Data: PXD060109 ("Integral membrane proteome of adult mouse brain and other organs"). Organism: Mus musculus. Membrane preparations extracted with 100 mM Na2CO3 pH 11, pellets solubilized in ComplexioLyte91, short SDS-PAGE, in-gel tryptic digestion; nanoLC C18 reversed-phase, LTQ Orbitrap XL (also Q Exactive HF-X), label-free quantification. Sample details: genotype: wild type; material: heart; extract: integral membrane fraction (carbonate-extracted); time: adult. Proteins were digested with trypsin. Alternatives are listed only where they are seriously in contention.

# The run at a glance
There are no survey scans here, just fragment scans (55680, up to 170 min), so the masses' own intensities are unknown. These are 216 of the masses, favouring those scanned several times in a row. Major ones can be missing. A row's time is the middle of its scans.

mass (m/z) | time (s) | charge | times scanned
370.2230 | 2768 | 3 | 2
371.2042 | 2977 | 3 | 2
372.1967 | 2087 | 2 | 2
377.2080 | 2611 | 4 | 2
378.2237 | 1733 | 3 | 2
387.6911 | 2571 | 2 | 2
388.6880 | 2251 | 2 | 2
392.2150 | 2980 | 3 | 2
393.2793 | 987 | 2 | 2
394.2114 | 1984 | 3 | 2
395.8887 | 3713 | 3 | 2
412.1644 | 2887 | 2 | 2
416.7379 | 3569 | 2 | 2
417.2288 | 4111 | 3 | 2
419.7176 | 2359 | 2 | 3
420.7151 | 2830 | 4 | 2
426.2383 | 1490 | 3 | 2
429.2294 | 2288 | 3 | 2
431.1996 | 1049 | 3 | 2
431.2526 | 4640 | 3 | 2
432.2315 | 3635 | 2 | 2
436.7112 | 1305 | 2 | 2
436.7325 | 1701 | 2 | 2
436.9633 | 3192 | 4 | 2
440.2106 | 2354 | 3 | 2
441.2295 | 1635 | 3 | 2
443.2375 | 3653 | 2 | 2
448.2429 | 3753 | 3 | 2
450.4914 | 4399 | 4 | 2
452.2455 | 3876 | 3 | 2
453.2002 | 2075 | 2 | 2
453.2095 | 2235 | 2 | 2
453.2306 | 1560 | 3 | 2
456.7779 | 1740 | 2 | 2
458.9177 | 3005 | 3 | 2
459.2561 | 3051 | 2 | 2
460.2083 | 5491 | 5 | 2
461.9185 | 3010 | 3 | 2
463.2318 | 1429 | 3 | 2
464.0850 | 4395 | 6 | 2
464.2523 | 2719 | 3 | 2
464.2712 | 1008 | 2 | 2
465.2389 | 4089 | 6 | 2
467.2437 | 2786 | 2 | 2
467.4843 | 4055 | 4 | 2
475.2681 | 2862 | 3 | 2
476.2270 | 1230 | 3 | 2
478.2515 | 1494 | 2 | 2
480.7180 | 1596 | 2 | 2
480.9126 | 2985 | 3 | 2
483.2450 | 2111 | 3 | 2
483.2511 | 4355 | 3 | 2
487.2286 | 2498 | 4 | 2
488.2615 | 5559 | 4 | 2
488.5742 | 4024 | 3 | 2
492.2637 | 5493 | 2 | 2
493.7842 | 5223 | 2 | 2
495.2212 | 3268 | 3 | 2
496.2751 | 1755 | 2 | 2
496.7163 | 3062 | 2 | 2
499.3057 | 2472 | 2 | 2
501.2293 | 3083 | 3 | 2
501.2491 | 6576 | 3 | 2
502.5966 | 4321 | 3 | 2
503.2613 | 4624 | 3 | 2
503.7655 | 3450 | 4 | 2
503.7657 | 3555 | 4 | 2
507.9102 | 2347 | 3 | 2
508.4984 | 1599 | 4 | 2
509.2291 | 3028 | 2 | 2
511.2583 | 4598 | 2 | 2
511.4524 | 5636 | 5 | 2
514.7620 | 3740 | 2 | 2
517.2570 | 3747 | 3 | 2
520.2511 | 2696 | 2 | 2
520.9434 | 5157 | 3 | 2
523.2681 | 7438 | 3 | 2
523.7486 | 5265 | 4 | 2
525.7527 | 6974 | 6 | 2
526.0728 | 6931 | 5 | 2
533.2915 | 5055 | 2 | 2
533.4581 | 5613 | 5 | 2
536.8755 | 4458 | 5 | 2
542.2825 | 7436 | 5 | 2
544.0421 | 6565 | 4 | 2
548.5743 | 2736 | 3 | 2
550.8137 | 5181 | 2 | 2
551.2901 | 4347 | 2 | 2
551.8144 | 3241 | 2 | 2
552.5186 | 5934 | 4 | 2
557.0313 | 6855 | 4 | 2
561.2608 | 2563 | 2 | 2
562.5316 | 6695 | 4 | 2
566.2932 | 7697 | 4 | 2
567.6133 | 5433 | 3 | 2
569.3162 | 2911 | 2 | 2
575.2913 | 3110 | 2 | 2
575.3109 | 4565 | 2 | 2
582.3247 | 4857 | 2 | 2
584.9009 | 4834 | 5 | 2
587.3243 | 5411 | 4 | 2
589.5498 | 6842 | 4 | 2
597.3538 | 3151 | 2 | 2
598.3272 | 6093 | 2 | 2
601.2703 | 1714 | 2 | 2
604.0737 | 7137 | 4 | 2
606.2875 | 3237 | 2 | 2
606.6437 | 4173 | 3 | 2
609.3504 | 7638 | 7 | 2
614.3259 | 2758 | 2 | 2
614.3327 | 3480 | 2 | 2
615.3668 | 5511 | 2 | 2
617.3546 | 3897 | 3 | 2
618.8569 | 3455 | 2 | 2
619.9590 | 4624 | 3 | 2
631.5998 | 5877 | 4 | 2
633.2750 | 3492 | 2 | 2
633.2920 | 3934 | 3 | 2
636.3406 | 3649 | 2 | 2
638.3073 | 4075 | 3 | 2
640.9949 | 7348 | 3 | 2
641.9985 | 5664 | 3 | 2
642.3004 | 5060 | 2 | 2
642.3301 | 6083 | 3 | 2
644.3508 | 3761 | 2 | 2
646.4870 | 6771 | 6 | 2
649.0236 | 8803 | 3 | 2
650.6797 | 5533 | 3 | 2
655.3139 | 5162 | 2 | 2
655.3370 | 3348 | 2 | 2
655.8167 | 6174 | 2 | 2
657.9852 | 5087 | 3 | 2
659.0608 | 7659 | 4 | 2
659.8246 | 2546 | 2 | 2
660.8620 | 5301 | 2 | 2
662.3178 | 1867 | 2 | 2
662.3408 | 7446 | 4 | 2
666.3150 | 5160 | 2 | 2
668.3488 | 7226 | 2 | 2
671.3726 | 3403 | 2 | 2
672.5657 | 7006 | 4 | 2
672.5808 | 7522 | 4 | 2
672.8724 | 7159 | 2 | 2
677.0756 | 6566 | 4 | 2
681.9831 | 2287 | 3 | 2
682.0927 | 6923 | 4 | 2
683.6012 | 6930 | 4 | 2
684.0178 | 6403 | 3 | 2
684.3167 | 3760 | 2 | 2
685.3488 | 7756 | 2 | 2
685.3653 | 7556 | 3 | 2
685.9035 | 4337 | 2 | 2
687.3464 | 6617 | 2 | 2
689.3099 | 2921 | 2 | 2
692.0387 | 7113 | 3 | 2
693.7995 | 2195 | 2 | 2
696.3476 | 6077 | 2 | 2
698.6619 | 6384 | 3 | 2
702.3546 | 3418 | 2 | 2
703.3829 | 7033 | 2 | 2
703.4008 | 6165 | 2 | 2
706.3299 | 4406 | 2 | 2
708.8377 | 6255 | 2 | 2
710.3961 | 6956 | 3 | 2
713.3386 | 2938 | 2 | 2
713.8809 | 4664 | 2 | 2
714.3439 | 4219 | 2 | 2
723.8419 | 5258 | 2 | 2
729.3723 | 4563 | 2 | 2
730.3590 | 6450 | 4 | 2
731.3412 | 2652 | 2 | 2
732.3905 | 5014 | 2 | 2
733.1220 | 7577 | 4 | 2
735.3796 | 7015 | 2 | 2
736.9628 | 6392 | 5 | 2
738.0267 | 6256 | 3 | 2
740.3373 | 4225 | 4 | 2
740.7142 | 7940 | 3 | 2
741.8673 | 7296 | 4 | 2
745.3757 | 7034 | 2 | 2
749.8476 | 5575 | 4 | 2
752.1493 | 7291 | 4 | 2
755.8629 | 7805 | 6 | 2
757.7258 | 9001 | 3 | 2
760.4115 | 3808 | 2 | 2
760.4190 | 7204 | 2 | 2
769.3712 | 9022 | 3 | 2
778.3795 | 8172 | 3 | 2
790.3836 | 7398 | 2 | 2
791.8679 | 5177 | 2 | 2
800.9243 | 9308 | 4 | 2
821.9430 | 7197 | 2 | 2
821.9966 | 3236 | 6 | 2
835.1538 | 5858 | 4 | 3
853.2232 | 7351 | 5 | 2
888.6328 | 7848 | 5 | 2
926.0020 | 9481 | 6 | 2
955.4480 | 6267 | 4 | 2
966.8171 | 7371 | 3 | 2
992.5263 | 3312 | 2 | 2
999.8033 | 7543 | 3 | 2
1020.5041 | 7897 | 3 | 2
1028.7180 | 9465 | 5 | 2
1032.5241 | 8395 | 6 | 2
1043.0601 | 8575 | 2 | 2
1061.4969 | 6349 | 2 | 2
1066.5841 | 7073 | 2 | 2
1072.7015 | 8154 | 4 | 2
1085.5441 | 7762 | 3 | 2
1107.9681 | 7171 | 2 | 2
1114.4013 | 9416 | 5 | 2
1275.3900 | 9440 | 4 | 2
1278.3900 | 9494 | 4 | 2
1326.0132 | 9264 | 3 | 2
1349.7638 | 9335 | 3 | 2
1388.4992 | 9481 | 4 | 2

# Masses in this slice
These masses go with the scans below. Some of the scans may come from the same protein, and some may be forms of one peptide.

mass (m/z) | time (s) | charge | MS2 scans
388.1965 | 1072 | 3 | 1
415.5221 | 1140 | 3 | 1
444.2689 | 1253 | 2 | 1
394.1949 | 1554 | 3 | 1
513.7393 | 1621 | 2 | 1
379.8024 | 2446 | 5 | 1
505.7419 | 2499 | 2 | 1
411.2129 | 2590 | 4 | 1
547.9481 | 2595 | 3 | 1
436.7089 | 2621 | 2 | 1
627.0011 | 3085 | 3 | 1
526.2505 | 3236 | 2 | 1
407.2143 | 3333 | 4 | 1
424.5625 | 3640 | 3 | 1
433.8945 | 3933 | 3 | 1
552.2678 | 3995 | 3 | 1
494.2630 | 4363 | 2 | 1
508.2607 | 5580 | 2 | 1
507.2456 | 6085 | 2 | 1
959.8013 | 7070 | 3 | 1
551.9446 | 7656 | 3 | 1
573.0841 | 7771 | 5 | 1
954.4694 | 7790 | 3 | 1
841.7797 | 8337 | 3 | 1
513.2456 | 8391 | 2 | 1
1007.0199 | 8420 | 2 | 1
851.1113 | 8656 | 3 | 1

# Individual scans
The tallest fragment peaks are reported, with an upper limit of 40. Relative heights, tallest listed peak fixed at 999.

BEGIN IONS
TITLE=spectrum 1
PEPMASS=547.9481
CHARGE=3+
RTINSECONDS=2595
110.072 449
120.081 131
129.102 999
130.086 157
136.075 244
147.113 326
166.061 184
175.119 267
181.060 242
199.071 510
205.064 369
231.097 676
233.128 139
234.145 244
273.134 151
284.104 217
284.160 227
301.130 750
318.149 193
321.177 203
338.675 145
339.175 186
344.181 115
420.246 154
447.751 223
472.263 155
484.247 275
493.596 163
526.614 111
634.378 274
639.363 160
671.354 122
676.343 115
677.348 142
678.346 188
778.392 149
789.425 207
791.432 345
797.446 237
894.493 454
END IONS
Match: YHM(+15.99)ATKPYTIVSSK
ID confidence: firm, 99%
Also possible: none
Source protein: NADH dehydrogenase [ubiquinone] 1 beta subcomplex subunit 6 (Ndufb6, Q3UIU2)
Interpreted peaks: 147.11 y1 | 234.15 y2 | 321.18 y3 | 420.25 y4 | 634.38 y6 | 797.45 y7 | 894.49 y8 | 447.75 y8++ | 671.35 y12++ | 493.60 y13+++ | 301.13 b2 | 129.10 y1-H2O | 130.09 y1-NH3 | 639.36 y12-CH4SO++ | 273.13 a2 | 526.61 parent-CH4SO+++ | 110.07 Imm-H | 136.08 Imm-Y

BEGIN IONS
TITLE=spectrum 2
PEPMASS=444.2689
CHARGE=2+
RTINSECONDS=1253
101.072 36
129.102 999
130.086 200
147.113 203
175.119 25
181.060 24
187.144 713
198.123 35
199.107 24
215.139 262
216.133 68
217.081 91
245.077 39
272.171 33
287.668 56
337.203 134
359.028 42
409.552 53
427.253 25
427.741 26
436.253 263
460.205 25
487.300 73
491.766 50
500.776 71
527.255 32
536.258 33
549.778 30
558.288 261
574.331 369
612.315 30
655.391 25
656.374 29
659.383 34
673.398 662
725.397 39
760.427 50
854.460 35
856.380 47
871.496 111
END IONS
Match: TIVSSKPR
ID confidence: firm, 99%
Also possible: none
Source protein: NADH dehydrogenase [ubiquinone] 1 beta subcomplex subunit 6 (Ndufb6, Q3UIU2)
Interpreted peaks: 175.12 y1 | 272.17 y2 | 487.30 y4 | 574.33 y5 | 287.67 y5++ | 673.40 y6 | 337.20 y6++ | 215.14 b2 | 655.39 y6-H2O | 656.37 y6-NH3 | 187.14 a2 | 198.12 int SK-H2O | 216.13 int SK

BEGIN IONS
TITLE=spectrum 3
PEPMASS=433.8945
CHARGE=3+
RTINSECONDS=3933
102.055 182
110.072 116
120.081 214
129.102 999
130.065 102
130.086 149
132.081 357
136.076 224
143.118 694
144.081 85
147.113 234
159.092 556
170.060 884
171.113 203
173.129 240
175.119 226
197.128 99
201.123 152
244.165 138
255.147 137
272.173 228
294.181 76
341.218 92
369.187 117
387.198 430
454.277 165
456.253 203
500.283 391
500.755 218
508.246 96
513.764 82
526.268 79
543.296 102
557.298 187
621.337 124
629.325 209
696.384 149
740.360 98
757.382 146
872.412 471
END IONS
Match: WLKDQELS(+27.99)PR
ID confidence: good, 90%
Also possible: none
Source protein: NADH dehydrogenase [ubiquinone] 1 beta subcomplex subunit 6 (Ndufb6, Q3UIU2)
Interpreted peaks: 175.12 y1 | 272.17 y2 | 387.20 y3 | 500.28 y4 | 629.33 y5 | 757.38 y6 | 872.41 y7 | 500.76 y8++ | 557.30 y9++ | 543.30 b4 | 255.15 y2-NH3 | 369.19 y3-H2O | 740.36 y6-NH3 | 526.27 b4-NH3 | 102.06 Imm-E | 159.09 Imm-W

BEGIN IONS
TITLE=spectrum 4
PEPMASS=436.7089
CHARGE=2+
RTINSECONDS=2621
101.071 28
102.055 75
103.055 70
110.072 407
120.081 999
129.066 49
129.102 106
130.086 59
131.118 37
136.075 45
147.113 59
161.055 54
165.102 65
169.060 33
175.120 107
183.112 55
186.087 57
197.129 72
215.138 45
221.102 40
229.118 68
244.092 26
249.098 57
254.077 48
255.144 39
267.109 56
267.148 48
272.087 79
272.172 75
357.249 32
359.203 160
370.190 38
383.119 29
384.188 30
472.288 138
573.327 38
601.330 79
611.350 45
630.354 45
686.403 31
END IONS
Match: (+27.99)-DQELSPR
ID confidence: good, 85%
Also possible: other - speculative, 15%
Source protein: NADH dehydrogenase [ubiquinone] 1 beta subcomplex subunit 6 (Ndufb6, Q3UIU2)
Interpreted peaks: 175.12 y1 | 272.17 y2 | 359.20 y3 | 472.29 y4 | 601.33 y5 | 272.09 b2 | 255.14 y2-NH3 | 254.08 b2-H2O | 383.12 b3-H2O | 244.09 a2 | 101.07 Imm-Q | 102.06 Imm-E

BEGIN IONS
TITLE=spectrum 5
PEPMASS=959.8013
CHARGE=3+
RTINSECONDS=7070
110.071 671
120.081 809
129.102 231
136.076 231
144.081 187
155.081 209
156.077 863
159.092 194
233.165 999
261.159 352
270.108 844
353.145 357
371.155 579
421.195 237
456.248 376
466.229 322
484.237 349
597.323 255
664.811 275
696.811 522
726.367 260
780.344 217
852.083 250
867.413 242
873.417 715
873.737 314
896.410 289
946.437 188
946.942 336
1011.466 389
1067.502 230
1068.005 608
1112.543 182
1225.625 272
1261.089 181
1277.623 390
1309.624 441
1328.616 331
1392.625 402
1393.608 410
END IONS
Match: IFPGDTILETGEVIPPM(+15.99)RDFPDQHH
ID confidence: good, 90%
Also possible: none
Source protein: NADH dehydrogenase [ubiquinone] 1 beta subcomplex subunit 6 (Ndufb6, Q3UIU2)
Interpreted peaks: 156.08 y1 | 421.20 y3 | 780.34 y6 | 1392.63 y11 | 696.81 y11++ | 867.41 y14++ | 946.44 y16++ | 1067.50 y18++ | 261.16 b2 | 1328.62 y11-CH4SO | 664.81 y11-CH4SO++ | 233.17 a2 | 270.11 int PGD | 371.16 int PGDT | 597.32 int PGDTIL | 110.07 Imm-H | 120.08 Imm-F | 946.94 y16++ 13C

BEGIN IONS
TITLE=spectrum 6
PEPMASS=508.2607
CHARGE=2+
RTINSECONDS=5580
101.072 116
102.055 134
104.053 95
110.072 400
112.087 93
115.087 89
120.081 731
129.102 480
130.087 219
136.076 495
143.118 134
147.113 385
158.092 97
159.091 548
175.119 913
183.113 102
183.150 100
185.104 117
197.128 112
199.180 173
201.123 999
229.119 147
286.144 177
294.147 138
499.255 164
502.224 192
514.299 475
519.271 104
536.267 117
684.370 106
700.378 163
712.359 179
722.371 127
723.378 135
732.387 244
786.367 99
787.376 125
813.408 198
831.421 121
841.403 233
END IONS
Match: (+27.99)-RMWPLER
ID confidence: fair, 80%
Also possible: other - speculative, 20%
Source protein: NADH dehydrogenase [ubiquinone] 1 beta subcomplex subunit 6 (Ndufb6, Q3UIU2), if the peptide is right
Interpreted peaks: 175.12 y1 | 514.30 y4 | 700.38 y5 | 831.42 y6 | 185.10 b1 | 502.22 b3 | 712.36 b5 | 841.40 b6 | 158.09 y1-NH3 | 813.41 y6-H2O | 684.37 a5 | 499.26 parent-H2O++ | 102.06 Imm-E | 104.05 Imm-M | 112.09 Imm-R-NH3 | 159.09 Imm-W

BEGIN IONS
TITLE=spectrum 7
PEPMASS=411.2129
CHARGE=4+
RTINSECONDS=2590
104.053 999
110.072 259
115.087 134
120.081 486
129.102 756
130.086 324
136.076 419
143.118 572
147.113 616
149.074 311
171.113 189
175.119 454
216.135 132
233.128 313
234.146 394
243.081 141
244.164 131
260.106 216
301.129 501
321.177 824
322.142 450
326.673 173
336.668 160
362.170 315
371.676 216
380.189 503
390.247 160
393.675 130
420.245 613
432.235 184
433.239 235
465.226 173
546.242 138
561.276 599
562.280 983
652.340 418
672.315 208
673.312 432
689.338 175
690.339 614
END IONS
Same neutral mass as scan 1, in a different charge state and at about the same time. Recurring here: scan 1's b2, y1, y2, y3 and y4.
Match: YHM(+15.99)ATKPYTIVSSK
ID confidence: fair, 80%
Also possible: YHMATKP(+15.99)YTIVSSK - speculative, 5%
Source protein: NADH dehydrogenase [ubiquinone] 1 beta subcomplex subunit 6 (Ndufb6, Q3UIU2)
Interpreted peaks, taking the likeliest candidate: 147.11 y1 | 234.15 y2 | 321.18 y3 | 420.25 y4 | 301.13 b2 | 260.11 b4++ | 129.10 y1-H2O | 130.09 y1-NH3 | 216.14 y2-H2O | 362.17 int PYT | 104.05 Imm-M | 110.07 Imm-H | 136.08 Imm-Y

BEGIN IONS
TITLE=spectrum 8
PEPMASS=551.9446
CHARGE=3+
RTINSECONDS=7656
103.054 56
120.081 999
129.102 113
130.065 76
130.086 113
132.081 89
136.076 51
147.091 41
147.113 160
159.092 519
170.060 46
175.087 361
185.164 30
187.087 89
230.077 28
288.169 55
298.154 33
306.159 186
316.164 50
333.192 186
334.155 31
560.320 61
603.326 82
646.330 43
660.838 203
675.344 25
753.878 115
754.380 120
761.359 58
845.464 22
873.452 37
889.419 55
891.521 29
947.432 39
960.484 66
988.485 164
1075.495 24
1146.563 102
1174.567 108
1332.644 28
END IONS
Match: FWDNFLRDGAVWK
ID confidence: firm, 99%
Also possible: none
Source protein: NADH dehydrogenase [ubiquinone] 1 beta subcomplex subunit 6 (Ndufb6, Q3UIU2)
Interpreted peaks: 147.11 y1 | 333.19 y2 | 560.32 y5 | 675.34 y6 | 603.33 y10++ | 660.84 y11++ | 753.88 y12++ | 334.16 b2 | 129.10 y1-H2O | 130.09 y1-NH3 | 316.16 y2-NH3 | 306.16 a2 | 230.08 int DN | 120.08 Imm-F | 159.09 Imm-W | 754.38 y12++ 13C

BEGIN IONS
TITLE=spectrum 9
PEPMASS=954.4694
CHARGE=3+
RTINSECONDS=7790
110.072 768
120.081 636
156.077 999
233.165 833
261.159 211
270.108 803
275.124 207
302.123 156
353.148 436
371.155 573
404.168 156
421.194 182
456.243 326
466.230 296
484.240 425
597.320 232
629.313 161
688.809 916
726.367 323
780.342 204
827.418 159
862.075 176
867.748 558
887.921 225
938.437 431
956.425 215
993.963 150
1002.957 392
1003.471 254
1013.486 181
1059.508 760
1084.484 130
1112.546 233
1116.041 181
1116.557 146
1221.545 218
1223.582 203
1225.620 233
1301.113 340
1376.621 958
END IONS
Compared with scan 5, this peptide measures about 16.00 Da lighter. Shared peaks include that scan's b2, y1, y3 and y6. Moved by the same mass, divided by the ion's charge: scan 5's y11 to 1376.62, y11++ to 688.81, y16++ to 938.44, y18++ to 1059.51.
Match: IFPGDTILETGEVIPPMRDFPDQHH
ID confidence: good, 90%
Also possible: none
Source protein: NADH dehydrogenase [ubiquinone] 1 beta subcomplex subunit 6 (Ndufb6, Q3UIU2)
Interpreted peaks: 156.08 y1 | 421.19 y3 | 780.34 y6 | 1376.62 y11 | 688.81 y11++ | 887.92 y15++ | 938.44 y16++ | 1002.96 y17++ | 1059.51 y18++ | 1116.04 y19++ | 1301.11 y23++ | 867.75 y23+++ | 261.16 b2 | 275.12 y2-H2O | 404.17 y3-NH3 | 993.96 y17-H2O++ | 233.17 a2 | 270.11 int PGD | 371.16 int PGDT | 484.24 int PGDTI | 597.32 int PGDTIL | 110.07 Imm-H | 120.08 Imm-F

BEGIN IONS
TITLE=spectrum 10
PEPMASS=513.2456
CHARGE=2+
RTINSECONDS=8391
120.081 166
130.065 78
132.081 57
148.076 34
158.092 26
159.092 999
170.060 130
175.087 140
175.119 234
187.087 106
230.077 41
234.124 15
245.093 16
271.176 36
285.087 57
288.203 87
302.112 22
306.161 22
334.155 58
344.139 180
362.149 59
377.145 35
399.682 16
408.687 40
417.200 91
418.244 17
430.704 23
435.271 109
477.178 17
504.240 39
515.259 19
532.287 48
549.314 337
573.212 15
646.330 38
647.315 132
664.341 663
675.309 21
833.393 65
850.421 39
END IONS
Match: (+27.99)-FWDNFLR
ID confidence: good, 85%
Also possible: other - speculative, 15%
Source protein: NADH dehydrogenase [ubiquinone] 1 beta subcomplex subunit 6 (Ndufb6, Q3UIU2)
Interpreted peaks: 175.12 y1 | 288.20 y2 | 435.27 y3 | 549.31 y4 | 664.34 y5 | 850.42 y6 | 362.15 b2 | 477.18 b3 | 158.09 y1-NH3 | 271.18 y2-NH3 | 418.24 y3-NH3 | 532.29 y4-NH3 | 646.33 y5-H2O | 647.32 y5-NH3 | 833.39 y6-NH3 | 417.20 y6-NH3++ | 344.14 b2-H2O | 573.21 b4-H2O | 148.08 a1 | 334.16 a2 | 504.24 parent-H2O++ | 230.08 int DN | 302.11 int WD | 377.15 int DNF | 120.08 Imm-F | 159.09 Imm-W

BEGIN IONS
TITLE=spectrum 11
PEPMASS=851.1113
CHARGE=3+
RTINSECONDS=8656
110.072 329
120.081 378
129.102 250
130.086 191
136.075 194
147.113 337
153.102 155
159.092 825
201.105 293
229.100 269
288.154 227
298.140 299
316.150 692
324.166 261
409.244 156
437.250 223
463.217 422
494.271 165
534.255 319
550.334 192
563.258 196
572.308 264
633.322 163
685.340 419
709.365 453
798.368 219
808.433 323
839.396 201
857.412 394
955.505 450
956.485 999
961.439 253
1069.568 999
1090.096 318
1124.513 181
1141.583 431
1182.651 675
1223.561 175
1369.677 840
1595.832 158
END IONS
Match: (+27.99)-SSLFAVSHVLIPMWFVHYYVK
ID confidence: fair, 65%
Also possible: S(+27.99)SLFAVSHVLIPMWFVHYYVK - speculative, 10%; SS(+27.99)LFAVSHVLIPMWFVHYYVK - speculative, 10%
Source protein: NADH dehydrogenase [ubiquinone] 1 beta subcomplex subunit 6 (Ndufb6, Q3UIU2)
Interpreted peaks, taking the likeliest candidate: 147.11 y1 | 409.24 y3 | 572.31 y4 | 709.37 y5 | 808.43 y6 | 955.51 y7 | 1141.58 y8 | 1369.68 y10 | 685.34 y10++ | 1595.83 y12 | 316.15 b3 | 463.22 b4 | 534.26 b5 | 633.32 b6 | 857.41 b8 | 956.49 b9 | 1069.57 b10 | 1182.65 b11 | 129.10 y1-H2O | 130.09 y1-NH3 | 298.14 b3-H2O | 839.40 b8-H2O | 288.15 a3 | 201.11 int PM-CO | 229.10 int PM | 324.17 int VSH | 437.25 int SHVL | 563.26 int VHYY | 110.07 Imm-H | 120.08 Imm-F | 136.08 Imm-Y | 159.09 Imm-W

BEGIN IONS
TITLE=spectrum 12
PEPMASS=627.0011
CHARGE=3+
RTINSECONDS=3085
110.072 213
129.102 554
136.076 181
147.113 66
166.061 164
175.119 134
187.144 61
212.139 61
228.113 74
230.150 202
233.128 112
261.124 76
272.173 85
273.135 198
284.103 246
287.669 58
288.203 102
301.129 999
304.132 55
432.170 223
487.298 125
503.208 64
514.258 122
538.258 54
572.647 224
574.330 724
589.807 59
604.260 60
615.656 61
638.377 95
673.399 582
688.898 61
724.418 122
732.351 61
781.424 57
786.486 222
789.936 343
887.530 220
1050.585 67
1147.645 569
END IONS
Compared with scan 2, this peptide measures about 991.46 Da heavier. The peaks in common include that scan's y1, y2, y4, y5, y5++ and y6.
Match: YHMATKPYTIVSSKPR
ID confidence: firm, 99%
Also possible: none
Source protein: NADH dehydrogenase [ubiquinone] 1 beta subcomplex subunit 6 (Ndufb6, Q3UIU2)
Interpreted peaks: 175.12 y1 | 272.17 y2 | 487.30 y4 | 574.33 y5 | 287.67 y5++ | 673.40 y6 | 786.49 y7 | 887.53 y8 | 1050.59 y9 | 1147.65 y10 | 638.38 y11++ | 688.90 y12++ | 724.42 y13++ | 789.94 y14++ | 572.65 y15+++ | 301.13 b2 | 432.17 b3 | 503.21 b4 | 604.26 b5 | 732.35 b6 | 781.42 y14-NH3++ | 538.26 b9-H2O++ | 273.14 a2 | 212.14 int TK-H2O | 230.15 int TK | 233.13 int PY-CO | 261.12 int PY | 304.13 int MAT | 110.07 Imm-H | 136.08 Imm-Y

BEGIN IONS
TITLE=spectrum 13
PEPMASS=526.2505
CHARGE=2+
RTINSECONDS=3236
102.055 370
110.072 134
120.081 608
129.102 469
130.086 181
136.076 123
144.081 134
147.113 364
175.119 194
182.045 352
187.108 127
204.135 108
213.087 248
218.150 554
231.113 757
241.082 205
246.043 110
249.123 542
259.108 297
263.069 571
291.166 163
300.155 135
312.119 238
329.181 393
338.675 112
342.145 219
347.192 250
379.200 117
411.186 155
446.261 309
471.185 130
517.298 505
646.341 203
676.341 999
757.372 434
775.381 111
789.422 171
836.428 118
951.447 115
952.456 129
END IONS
Match: unassigned

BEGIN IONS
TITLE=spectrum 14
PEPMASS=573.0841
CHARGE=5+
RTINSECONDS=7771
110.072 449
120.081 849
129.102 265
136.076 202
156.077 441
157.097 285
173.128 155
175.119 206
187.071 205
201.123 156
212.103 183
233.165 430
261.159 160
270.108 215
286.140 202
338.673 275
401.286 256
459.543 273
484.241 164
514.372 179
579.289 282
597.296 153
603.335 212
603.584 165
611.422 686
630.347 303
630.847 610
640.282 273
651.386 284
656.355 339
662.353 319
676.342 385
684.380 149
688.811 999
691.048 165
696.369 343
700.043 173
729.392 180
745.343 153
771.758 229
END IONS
Same neutral mass as scan 9, in a different charge state and at about the same time. Shared peaks include that scan's b2, y1 and y11++.
Match: IFPGDTILETGEVIPPMRDFPDQHH
ID confidence: tentative, 60%
Also possible: other - tentative, 40%
Source protein: NADH dehydrogenase [ubiquinone] 1 beta subcomplex subunit 6 (Ndufb6, Q3UIU2), if the peptide is right
Interpreted peaks: 156.08 y1 | 640.28 y10++ | 688.81 y11++ | 459.54 y11+++ | 261.16 b2 | 233.17 a2 | 270.11 int PGD | 286.14 int GEV | 484.24 int PGDTI | 110.07 Imm-H | 120.08 Imm-F

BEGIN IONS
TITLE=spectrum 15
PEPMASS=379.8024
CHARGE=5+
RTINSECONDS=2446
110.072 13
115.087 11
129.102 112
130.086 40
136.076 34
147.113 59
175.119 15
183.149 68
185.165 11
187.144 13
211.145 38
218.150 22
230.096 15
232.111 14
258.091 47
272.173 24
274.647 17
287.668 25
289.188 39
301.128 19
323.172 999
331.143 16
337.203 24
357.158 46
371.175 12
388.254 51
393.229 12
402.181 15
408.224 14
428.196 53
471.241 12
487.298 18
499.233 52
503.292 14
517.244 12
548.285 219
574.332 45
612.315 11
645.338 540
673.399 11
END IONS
Compared with scan 12, this peptide measures about 15.99 Da heavier. The peaks in common include scan 12's b2, y1, y2, y4, y5, y5++ and y6.
Match: YHM(+15.99)ATKPYTIVSSKPR
ID confidence: good, 90%
Also possible: none
Source protein: NADH dehydrogenase [ubiquinone] 1 beta subcomplex subunit 6 (Ndufb6, Q3UIU2)
Interpreted peaks: 175.12 y1 | 272.17 y2 | 487.30 y4 | 574.33 y5 | 287.67 y5++ | 673.40 y6 | 337.20 y6++ | 301.13 b2 | 110.07 Imm-H | 136.08 Imm-Y
Probable second peptide in the scan: LPC(+57.02)VAAK, charge 2, m/z 379.71; its peaks: 147.11 y1 | 211.15 b2 | 218.15 y2 | 289.19 y3 | 371.18 b3 | 388.25 y4 | 548.29 y5 | 612.32 b6 | 645.34 y6

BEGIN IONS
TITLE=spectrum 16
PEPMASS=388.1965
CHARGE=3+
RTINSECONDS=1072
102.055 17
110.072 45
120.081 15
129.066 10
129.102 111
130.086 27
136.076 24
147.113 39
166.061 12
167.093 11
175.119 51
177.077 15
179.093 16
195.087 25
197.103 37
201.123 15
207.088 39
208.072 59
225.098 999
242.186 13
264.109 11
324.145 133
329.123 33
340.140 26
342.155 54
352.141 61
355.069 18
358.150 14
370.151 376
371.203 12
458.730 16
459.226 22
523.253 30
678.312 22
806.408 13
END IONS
Match: ENIWDGVTTK
ID confidence: tentative, 60%
Also possible: other - tentative, 40%
Source protein: Protein kinase C beta type (Prkcb, P68404), if the peptide is right
Interpreted peaks: 147.11 y1 | 806.41 y7 | 129.10 y1-H2O | 130.09 y1-NH3 | 102.06 a1

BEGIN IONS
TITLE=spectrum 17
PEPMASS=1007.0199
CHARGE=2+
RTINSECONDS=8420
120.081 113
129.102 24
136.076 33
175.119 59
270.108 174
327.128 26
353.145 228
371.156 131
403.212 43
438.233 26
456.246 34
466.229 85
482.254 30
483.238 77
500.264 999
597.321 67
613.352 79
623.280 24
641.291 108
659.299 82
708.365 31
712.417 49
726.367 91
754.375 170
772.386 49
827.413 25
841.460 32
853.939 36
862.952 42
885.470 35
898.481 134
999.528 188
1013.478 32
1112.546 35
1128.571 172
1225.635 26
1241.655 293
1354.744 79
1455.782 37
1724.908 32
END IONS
Match: (+27.99)-IFPGDTILETGEVIPPMR
ID confidence: good, 90%
Also possible: none
Source protein: NADH dehydrogenase [ubiquinone] 1 beta subcomplex subunit 6 (Ndufb6, Q3UIU2)
Interpreted peaks: 175.12 y1 | 403.21 y3 | 500.26 y4 | 613.35 y5 | 712.42 y6 | 841.46 y7 | 898.48 y8 | 999.53 y9 | 1128.57 y10 | 1241.66 y11 | 1354.74 y12 | 1455.78 y13 | 862.95 y16++ | 659.30 b6 | 772.39 b7 | 885.47 b8 | 482.25 y4-H2O | 483.24 y4-NH3 | 853.94 y16-H2O++ | 641.29 b6-H2O | 754.38 b7-H2O | 270.11 int PGD | 371.16 int PGDT | 597.32 int PGDTIL | 120.08 Imm-F

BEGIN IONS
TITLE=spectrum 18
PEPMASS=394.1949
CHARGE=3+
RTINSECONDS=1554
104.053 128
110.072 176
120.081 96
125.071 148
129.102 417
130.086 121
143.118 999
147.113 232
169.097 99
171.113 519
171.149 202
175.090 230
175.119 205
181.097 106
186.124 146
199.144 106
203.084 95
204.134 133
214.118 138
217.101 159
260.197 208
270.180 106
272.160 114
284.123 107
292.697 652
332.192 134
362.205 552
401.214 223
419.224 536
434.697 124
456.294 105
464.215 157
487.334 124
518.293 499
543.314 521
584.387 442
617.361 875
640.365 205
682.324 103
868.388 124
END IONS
Match: VNVGEGSHPER
ID confidence: good, 90%
Also possible: none
Source protein: Filamin-C (Flnc, Q8VHX6)
Interpreted peaks: 175.12 y1 | 401.21 y3 | 682.32 y6 | 868.39 y8 | 434.70 y8++ | 214.12 b2 | 186.12 a2 | 110.07 Imm-H

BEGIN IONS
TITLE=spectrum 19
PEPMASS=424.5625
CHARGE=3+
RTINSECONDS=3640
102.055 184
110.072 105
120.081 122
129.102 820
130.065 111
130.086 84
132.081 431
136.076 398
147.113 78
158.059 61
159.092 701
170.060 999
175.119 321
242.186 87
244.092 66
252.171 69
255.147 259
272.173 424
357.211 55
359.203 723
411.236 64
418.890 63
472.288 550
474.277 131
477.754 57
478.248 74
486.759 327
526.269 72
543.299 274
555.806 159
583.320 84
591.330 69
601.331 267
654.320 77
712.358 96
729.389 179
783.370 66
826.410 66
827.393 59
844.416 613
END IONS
Relative to scan 3, the neutral mass is about 28.00 Da lighter. Shared peaks include scan 3's y1 and y2. Shifted by that mass: that scan's y3 to 359.20, y4 to 472.29, y5 to 601.33, y6 to 729.39, y7 to 844.42.
Match: WLKDQELSPR
ID confidence: firm, 99%
Also possible: none
Source protein: NADH dehydrogenase [ubiquinone] 1 beta subcomplex subunit 6 (Ndufb6, Q3UIU2)
Interpreted peaks: 175.12 y1 | 272.17 y2 | 359.20 y3 | 472.29 y4 | 601.33 y5 | 729.39 y6 | 844.42 y7 | 486.76 y8++ | 255.15 y2-NH3 | 583.32 y5-H2O | 712.36 y6-NH3 | 826.41 y7-H2O | 827.39 y7-NH3 | 477.75 y8-H2O++ | 478.25 y8-NH3++ | 411.24 b3-NH3 | 526.27 b4-NH3 | 654.32 b5-NH3 | 783.37 b6-NH3 | 418.89 parent-NH3+++ | 242.19 int LK | 244.09 int DQ | 357.21 int LKD | 102.06 Imm-E | 159.09 Imm-W

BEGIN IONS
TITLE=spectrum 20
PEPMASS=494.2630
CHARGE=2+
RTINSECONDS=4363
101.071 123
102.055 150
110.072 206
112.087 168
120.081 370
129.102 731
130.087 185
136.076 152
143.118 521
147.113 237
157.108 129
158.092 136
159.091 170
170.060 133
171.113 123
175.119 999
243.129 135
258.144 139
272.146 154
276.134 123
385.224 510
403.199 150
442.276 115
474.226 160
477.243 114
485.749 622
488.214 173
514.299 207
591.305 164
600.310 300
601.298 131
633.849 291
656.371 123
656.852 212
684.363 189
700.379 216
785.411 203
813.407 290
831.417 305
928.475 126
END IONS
Match: RMWPLER
ID confidence: firm, 99%
Also possible: none
Source protein: NADH dehydrogenase [ubiquinone] 1 beta subcomplex subunit 6 (Ndufb6, Q3UIU2)
Interpreted peaks: 175.12 y1 | 514.30 y4 | 700.38 y5 | 831.42 y6 | 474.23 b3 | 684.36 b5 | 813.41 b6 | 157.11 y1-H2O | 158.09 y1-NH3 | 656.37 a5 | 785.41 a6 | 485.75 parent-NH3++ | 102.06 Imm-E | 112.09 Imm-R-NH3 | 159.09 Imm-W

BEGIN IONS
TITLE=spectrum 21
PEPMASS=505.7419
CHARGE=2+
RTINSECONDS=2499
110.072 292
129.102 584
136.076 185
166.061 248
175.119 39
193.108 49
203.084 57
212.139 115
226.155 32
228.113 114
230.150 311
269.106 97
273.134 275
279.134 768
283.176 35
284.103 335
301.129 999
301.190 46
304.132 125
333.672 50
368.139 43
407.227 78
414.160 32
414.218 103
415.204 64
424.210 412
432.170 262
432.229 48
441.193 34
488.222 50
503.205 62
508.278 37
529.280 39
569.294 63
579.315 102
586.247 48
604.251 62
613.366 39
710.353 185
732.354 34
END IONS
Relative to scan 12, this peptide measures about 868.51 Da lighter. The peaks in common include scan 12's b2, b3, b4, b5 and b6. Shifted by that mass: scan 12's y10 to 279.13 (y2 here).
Match: YHMATKPY
ID confidence: firm, 99%
Also possible: none
Source protein: NADH dehydrogenase [ubiquinone] 1 beta subcomplex subunit 6 (Ndufb6, Q3UIU2)
Interpreted peaks: 279.13 y2 | 407.23 y3 | 508.28 y4 | 579.32 y5 | 710.35 y6 | 424.21 y7++ | 301.13 b2 | 432.17 b3 | 503.21 b4 | 604.25 b5 | 732.35 b6 | 415.20 b7++ | 414.16 b3-H2O | 586.25 b5-H2O | 273.13 a2 | 203.08 int MA | 212.14 int TK-H2O | 226.16 int KP | 230.15 int TK | 269.11 int HM | 304.13 int MAT | 432.23 int MATK | 441.19 int HMAT | 110.07 Imm-H | 136.08 Imm-Y

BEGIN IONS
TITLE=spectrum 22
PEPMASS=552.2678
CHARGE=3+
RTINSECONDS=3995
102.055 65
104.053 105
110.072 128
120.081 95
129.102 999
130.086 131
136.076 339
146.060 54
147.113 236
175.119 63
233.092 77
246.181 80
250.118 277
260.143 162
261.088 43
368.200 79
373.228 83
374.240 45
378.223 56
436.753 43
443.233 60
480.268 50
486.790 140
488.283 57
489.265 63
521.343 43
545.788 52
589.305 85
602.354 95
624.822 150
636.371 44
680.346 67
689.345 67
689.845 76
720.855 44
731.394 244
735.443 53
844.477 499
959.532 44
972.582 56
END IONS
Match: NYEASMSHVDKFVK
ID confidence: firm, 99%
Also possible: none
Source protein: Inositol polyphosphate-5-phosphatase A (Inpp5a, Q7TNC9)
Interpreted peaks: 147.11 y1 | 246.18 y2 | 521.34 y4 | 636.37 y5 | 735.44 y6 | 436.75 y7++ | 959.53 y8 | 480.27 y8++ | 545.79 y9++ | 589.31 y10++ | 624.82 y11++ | 689.35 y12++ | 129.10 y1-H2O | 130.09 y1-NH3 | 680.35 y12-H2O++ | 261.09 b2-NH3 | 250.12 a2 | 102.06 Imm-E | 104.05 Imm-M | 110.07 Imm-H | 120.08 Imm-F | 136.08 Imm-Y | 689.85 y12++ 13C
Probable second peptide in the scan: MKIELDQVK, charge 2, m/z 552.31; its peaks: 260.14 b2 | 373.23 b3 | 374.24 y3 | 489.27 y4 | 602.35 y5 | 731.39 y6 | 844.48 y7

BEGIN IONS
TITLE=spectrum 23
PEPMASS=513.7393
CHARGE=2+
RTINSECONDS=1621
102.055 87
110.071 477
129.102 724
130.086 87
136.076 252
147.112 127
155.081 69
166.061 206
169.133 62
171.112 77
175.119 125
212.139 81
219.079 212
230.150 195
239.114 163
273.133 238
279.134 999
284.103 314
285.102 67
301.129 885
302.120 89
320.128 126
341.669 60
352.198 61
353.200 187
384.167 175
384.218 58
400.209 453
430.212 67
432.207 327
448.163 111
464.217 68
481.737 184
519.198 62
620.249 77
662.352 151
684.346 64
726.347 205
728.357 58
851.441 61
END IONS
Relative to scan 21, the neutral mass is about 15.99 Da heavier. The peaks in common include that scan's b2 and y2. Shifted by that mass, divided by the ion's charge: scan 21's b3 to 448.16, b4 to 519.20, b5 to 620.25, y6 to 726.35, y7++ to 432.21.
Match: YHM(+15.99)ATKPY
ID confidence: firm, 99%
Also possible: none
Source protein: NADH dehydrogenase [ubiquinone] 1 beta subcomplex subunit 6 (Ndufb6, Q3UIU2)
Interpreted peaks: 279.13 y2 | 726.35 y6 | 432.21 y7++ | 301.13 b2 | 448.16 b3 | 519.20 b4 | 620.25 b5 | 662.35 y6-CH4SO | 400.21 y7-CH4SO++ | 384.17 b3-CH4SO | 684.35 b6-CH4SO | 273.13 a2 | 481.74 parent-CH4SO++ | 212.14 int TK-H2O | 219.08 int M(+15.99)A | 230.15 int TK | 285.10 int HM(+15.99) | 320.13 int M(+15.99)AT | 110.07 Imm-H | 136.08 Imm-Y

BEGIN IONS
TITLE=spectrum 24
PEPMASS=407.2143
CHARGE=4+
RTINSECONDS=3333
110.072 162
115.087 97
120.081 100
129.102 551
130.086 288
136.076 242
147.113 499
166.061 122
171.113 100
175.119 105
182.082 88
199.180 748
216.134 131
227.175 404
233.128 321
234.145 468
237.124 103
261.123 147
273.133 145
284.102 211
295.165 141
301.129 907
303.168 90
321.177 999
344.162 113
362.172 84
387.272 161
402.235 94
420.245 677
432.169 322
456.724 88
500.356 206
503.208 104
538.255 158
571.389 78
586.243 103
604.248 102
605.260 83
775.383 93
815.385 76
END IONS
Relative to scan 1, the neutral mass is about 15.99 Da lighter. Recurring here: scan 1's b2, y1, y2, y3 and y4.
Match: YHMATKPYTIVSSK
ID confidence: firm, 99%
Also possible: none
Source protein: NADH dehydrogenase [ubiquinone] 1 beta subcomplex subunit 6 (Ndufb6, Q3UIU2)
Interpreted peaks: 147.11 y1 | 234.15 y2 | 321.18 y3 | 420.25 y4 | 301.13 b2 | 432.17 b3 | 503.21 b4 | 129.10 y1-H2O | 130.09 y1-NH3 | 216.13 y2-H2O | 303.17 y3-H2O | 402.24 y4-H2O | 586.24 b5-H2O | 538.26 b9-H2O++ | 273.13 a2 | 233.13 int PY-CO | 261.12 int PY | 344.16 int PYT-H2O | 362.17 int PYT | 110.07 Imm-H | 136.08 Imm-Y

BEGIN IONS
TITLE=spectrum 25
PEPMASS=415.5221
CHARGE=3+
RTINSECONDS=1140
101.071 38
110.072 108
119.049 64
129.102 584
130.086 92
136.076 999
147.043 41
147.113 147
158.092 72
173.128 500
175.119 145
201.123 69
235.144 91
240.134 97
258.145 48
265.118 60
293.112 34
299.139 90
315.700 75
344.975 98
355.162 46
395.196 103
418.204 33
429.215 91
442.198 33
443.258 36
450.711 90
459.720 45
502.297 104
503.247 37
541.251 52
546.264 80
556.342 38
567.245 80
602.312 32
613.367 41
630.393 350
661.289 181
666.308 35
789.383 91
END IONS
Match: YYEKDQNER
ID confidence: firm, 99%
Also possible: none
Source protein: Ephrin type-A receptor 4 (Epha4, Q03137)
Interpreted peaks: 175.12 y1 | 418.20 y3 | 546.26 y4 | 661.29 y5 | 789.38 y6 | 395.20 y6++ | 459.72 y7++ | 541.25 y8++ | 158.09 y1-NH3 | 265.12 y4-NH3++ | 450.71 y7-H2O++ | 567.25 b4-NH3 | 299.14 a2 | 240.13 int EK-H2O | 258.15 int EK | 293.11 int YE | 101.07 Imm-Q | 136.08 Imm-Y

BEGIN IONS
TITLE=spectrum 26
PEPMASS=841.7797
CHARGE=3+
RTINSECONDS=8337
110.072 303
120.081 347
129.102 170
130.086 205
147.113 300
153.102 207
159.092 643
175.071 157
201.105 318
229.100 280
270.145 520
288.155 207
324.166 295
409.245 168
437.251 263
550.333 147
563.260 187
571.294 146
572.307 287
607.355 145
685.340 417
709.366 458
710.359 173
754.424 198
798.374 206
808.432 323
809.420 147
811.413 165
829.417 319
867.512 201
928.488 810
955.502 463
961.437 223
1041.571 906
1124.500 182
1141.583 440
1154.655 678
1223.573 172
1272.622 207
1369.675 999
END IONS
Match: SSLFAVSHVLIPMWFVHYYVK
ID confidence: firm, 99%
Also possible: none
Source protein: NADH dehydrogenase [ubiquinone] 1 beta subcomplex subunit 6 (Ndufb6, Q3UIU2)
Interpreted peaks: 147.11 y1 | 409.25 y3 | 572.31 y4 | 709.37 y5 | 808.43 y6 | 955.50 y7 | 1141.58 y8 | 571.29 y8++ | 1272.62 y9 | 1369.68 y10 | 685.34 y10++ | 175.07 b2 | 288.16 b3 | 829.42 b8 | 928.49 b9 | 1041.57 b10 | 1154.66 b11 | 129.10 y1-H2O | 130.09 y1-NH3 | 270.15 b3-H2O | 811.41 b8-H2O | 201.11 int PM-CO | 229.10 int PM | 324.17 int VSH | 437.25 int SHVL | 563.26 int VHYY | 798.37 int PMWFVH | 110.07 Imm-H | 120.08 Imm-F | 159.09 Imm-W

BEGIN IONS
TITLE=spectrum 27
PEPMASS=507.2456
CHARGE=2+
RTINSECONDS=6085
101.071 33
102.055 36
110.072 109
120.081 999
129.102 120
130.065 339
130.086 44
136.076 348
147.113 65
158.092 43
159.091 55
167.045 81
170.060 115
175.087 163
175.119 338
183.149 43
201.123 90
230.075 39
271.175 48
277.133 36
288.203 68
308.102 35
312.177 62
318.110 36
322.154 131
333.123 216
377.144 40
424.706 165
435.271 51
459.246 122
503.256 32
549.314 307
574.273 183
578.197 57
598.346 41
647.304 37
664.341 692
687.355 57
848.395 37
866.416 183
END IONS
Compared with scan 10, this peptide measures about 12.00 Da lighter. The peaks in common include scan 10's y1, y2, y3, y4 and y5.
Match: FW(+15.99)DNFLR
ID confidence: good, 90%
Also possible: none
Source protein: NADH dehydrogenase [ubiquinone] 1 beta subcomplex subunit 6 (Ndufb6, Q3UIU2)
Interpreted peaks: 175.12 y1 | 288.20 y2 | 435.27 y3 | 549.31 y4 | 664.34 y5 | 866.42 y6 | 158.09 y1-NH3 | 271.18 y2-NH3 | 424.71 y6-H2O++ | 322.15 a2 | 230.08 int DN | 318.11 int W(+15.99)D | 377.14 int DNF | 120.08 Imm-F | 159.09 Imm-W

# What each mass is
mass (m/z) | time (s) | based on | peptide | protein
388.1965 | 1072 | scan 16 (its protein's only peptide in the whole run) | ENIWDGVTTK (uncertain) | Prkcb, if the peptide is right (rests on one peptide)
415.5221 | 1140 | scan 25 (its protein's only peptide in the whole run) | YYEKDQNER | Epha4 (rests on one peptide)
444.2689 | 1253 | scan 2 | TIVSSKPR | Ndufb6
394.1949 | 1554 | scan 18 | VNVGEGSHPER | Flnc
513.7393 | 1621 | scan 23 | YHM(+15.99)ATKPY | Ndufb6
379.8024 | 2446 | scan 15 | YHM(+15.99)ATKPYTIVSSKPR | Ndufb6
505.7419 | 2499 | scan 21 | YHMATKPY | Ndufb6
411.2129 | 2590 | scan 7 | YHM(+15.99)ATKPYTIVSSK (site uncertain) | Ndufb6
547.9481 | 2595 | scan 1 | YHM(+15.99)ATKPYTIVSSK | Ndufb6
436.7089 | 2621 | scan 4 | (+27.99)-DQELSPR | Ndufb6
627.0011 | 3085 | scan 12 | YHMATKPYTIVSSKPR | Ndufb6
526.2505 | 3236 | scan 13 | not assigned | -
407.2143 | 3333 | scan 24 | YHMATKPYTIVSSK | Ndufb6
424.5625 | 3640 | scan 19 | WLKDQELSPR | Ndufb6
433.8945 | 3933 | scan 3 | WLKDQELS(+27.99)PR | Ndufb6
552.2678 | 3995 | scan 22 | NYEASMSHVDKFVK | Inpp5a
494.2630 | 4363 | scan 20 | RMWPLER | Ndufb6
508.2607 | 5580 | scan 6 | (+27.99)-RMWPLER (uncertain) | Ndufb6, if the peptide is right
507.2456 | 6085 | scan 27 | FW(+15.99)DNFLR | Ndufb6
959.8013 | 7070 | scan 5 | IFPGDTILETGEVIPPM(+15.99)RDFPDQHH | Ndufb6
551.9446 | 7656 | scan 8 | FWDNFLRDGAVWK | Ndufb6
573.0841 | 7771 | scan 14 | IFPGDTILETGEVIPPMRDFPDQHH (uncertain) | Ndufb6, if the peptide is right
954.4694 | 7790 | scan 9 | IFPGDTILETGEVIPPMRDFPDQHH | Ndufb6
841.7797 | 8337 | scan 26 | SSLFAVSHVLIPMWFVHYYVK | Ndufb6
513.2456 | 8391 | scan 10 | (+27.99)-FWDNFLR | Ndufb6
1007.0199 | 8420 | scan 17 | (+27.99)-IFPGDTILETGEVIPPMR | Ndufb6
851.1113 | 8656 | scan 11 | (+27.99)-SSLFAVSHVLIPMWFVHYYVK (site uncertain) | Ndufb6

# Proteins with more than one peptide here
- Scans 1, 2, 3, 4, 5, 7, 8, 9, 10, 11, 12, 15, 17, 19, 20, 21, 23, 24, 26 and 27: 12 peptides of NADH dehydrogenase [ubiquinone] 1 beta subcomplex subunit 6 (Ndufb6, Q3UIU2). These scans cover residues 22-31, 39-58 and 67-128 of its 128 residues. Scans 6 and 14 may belong here too.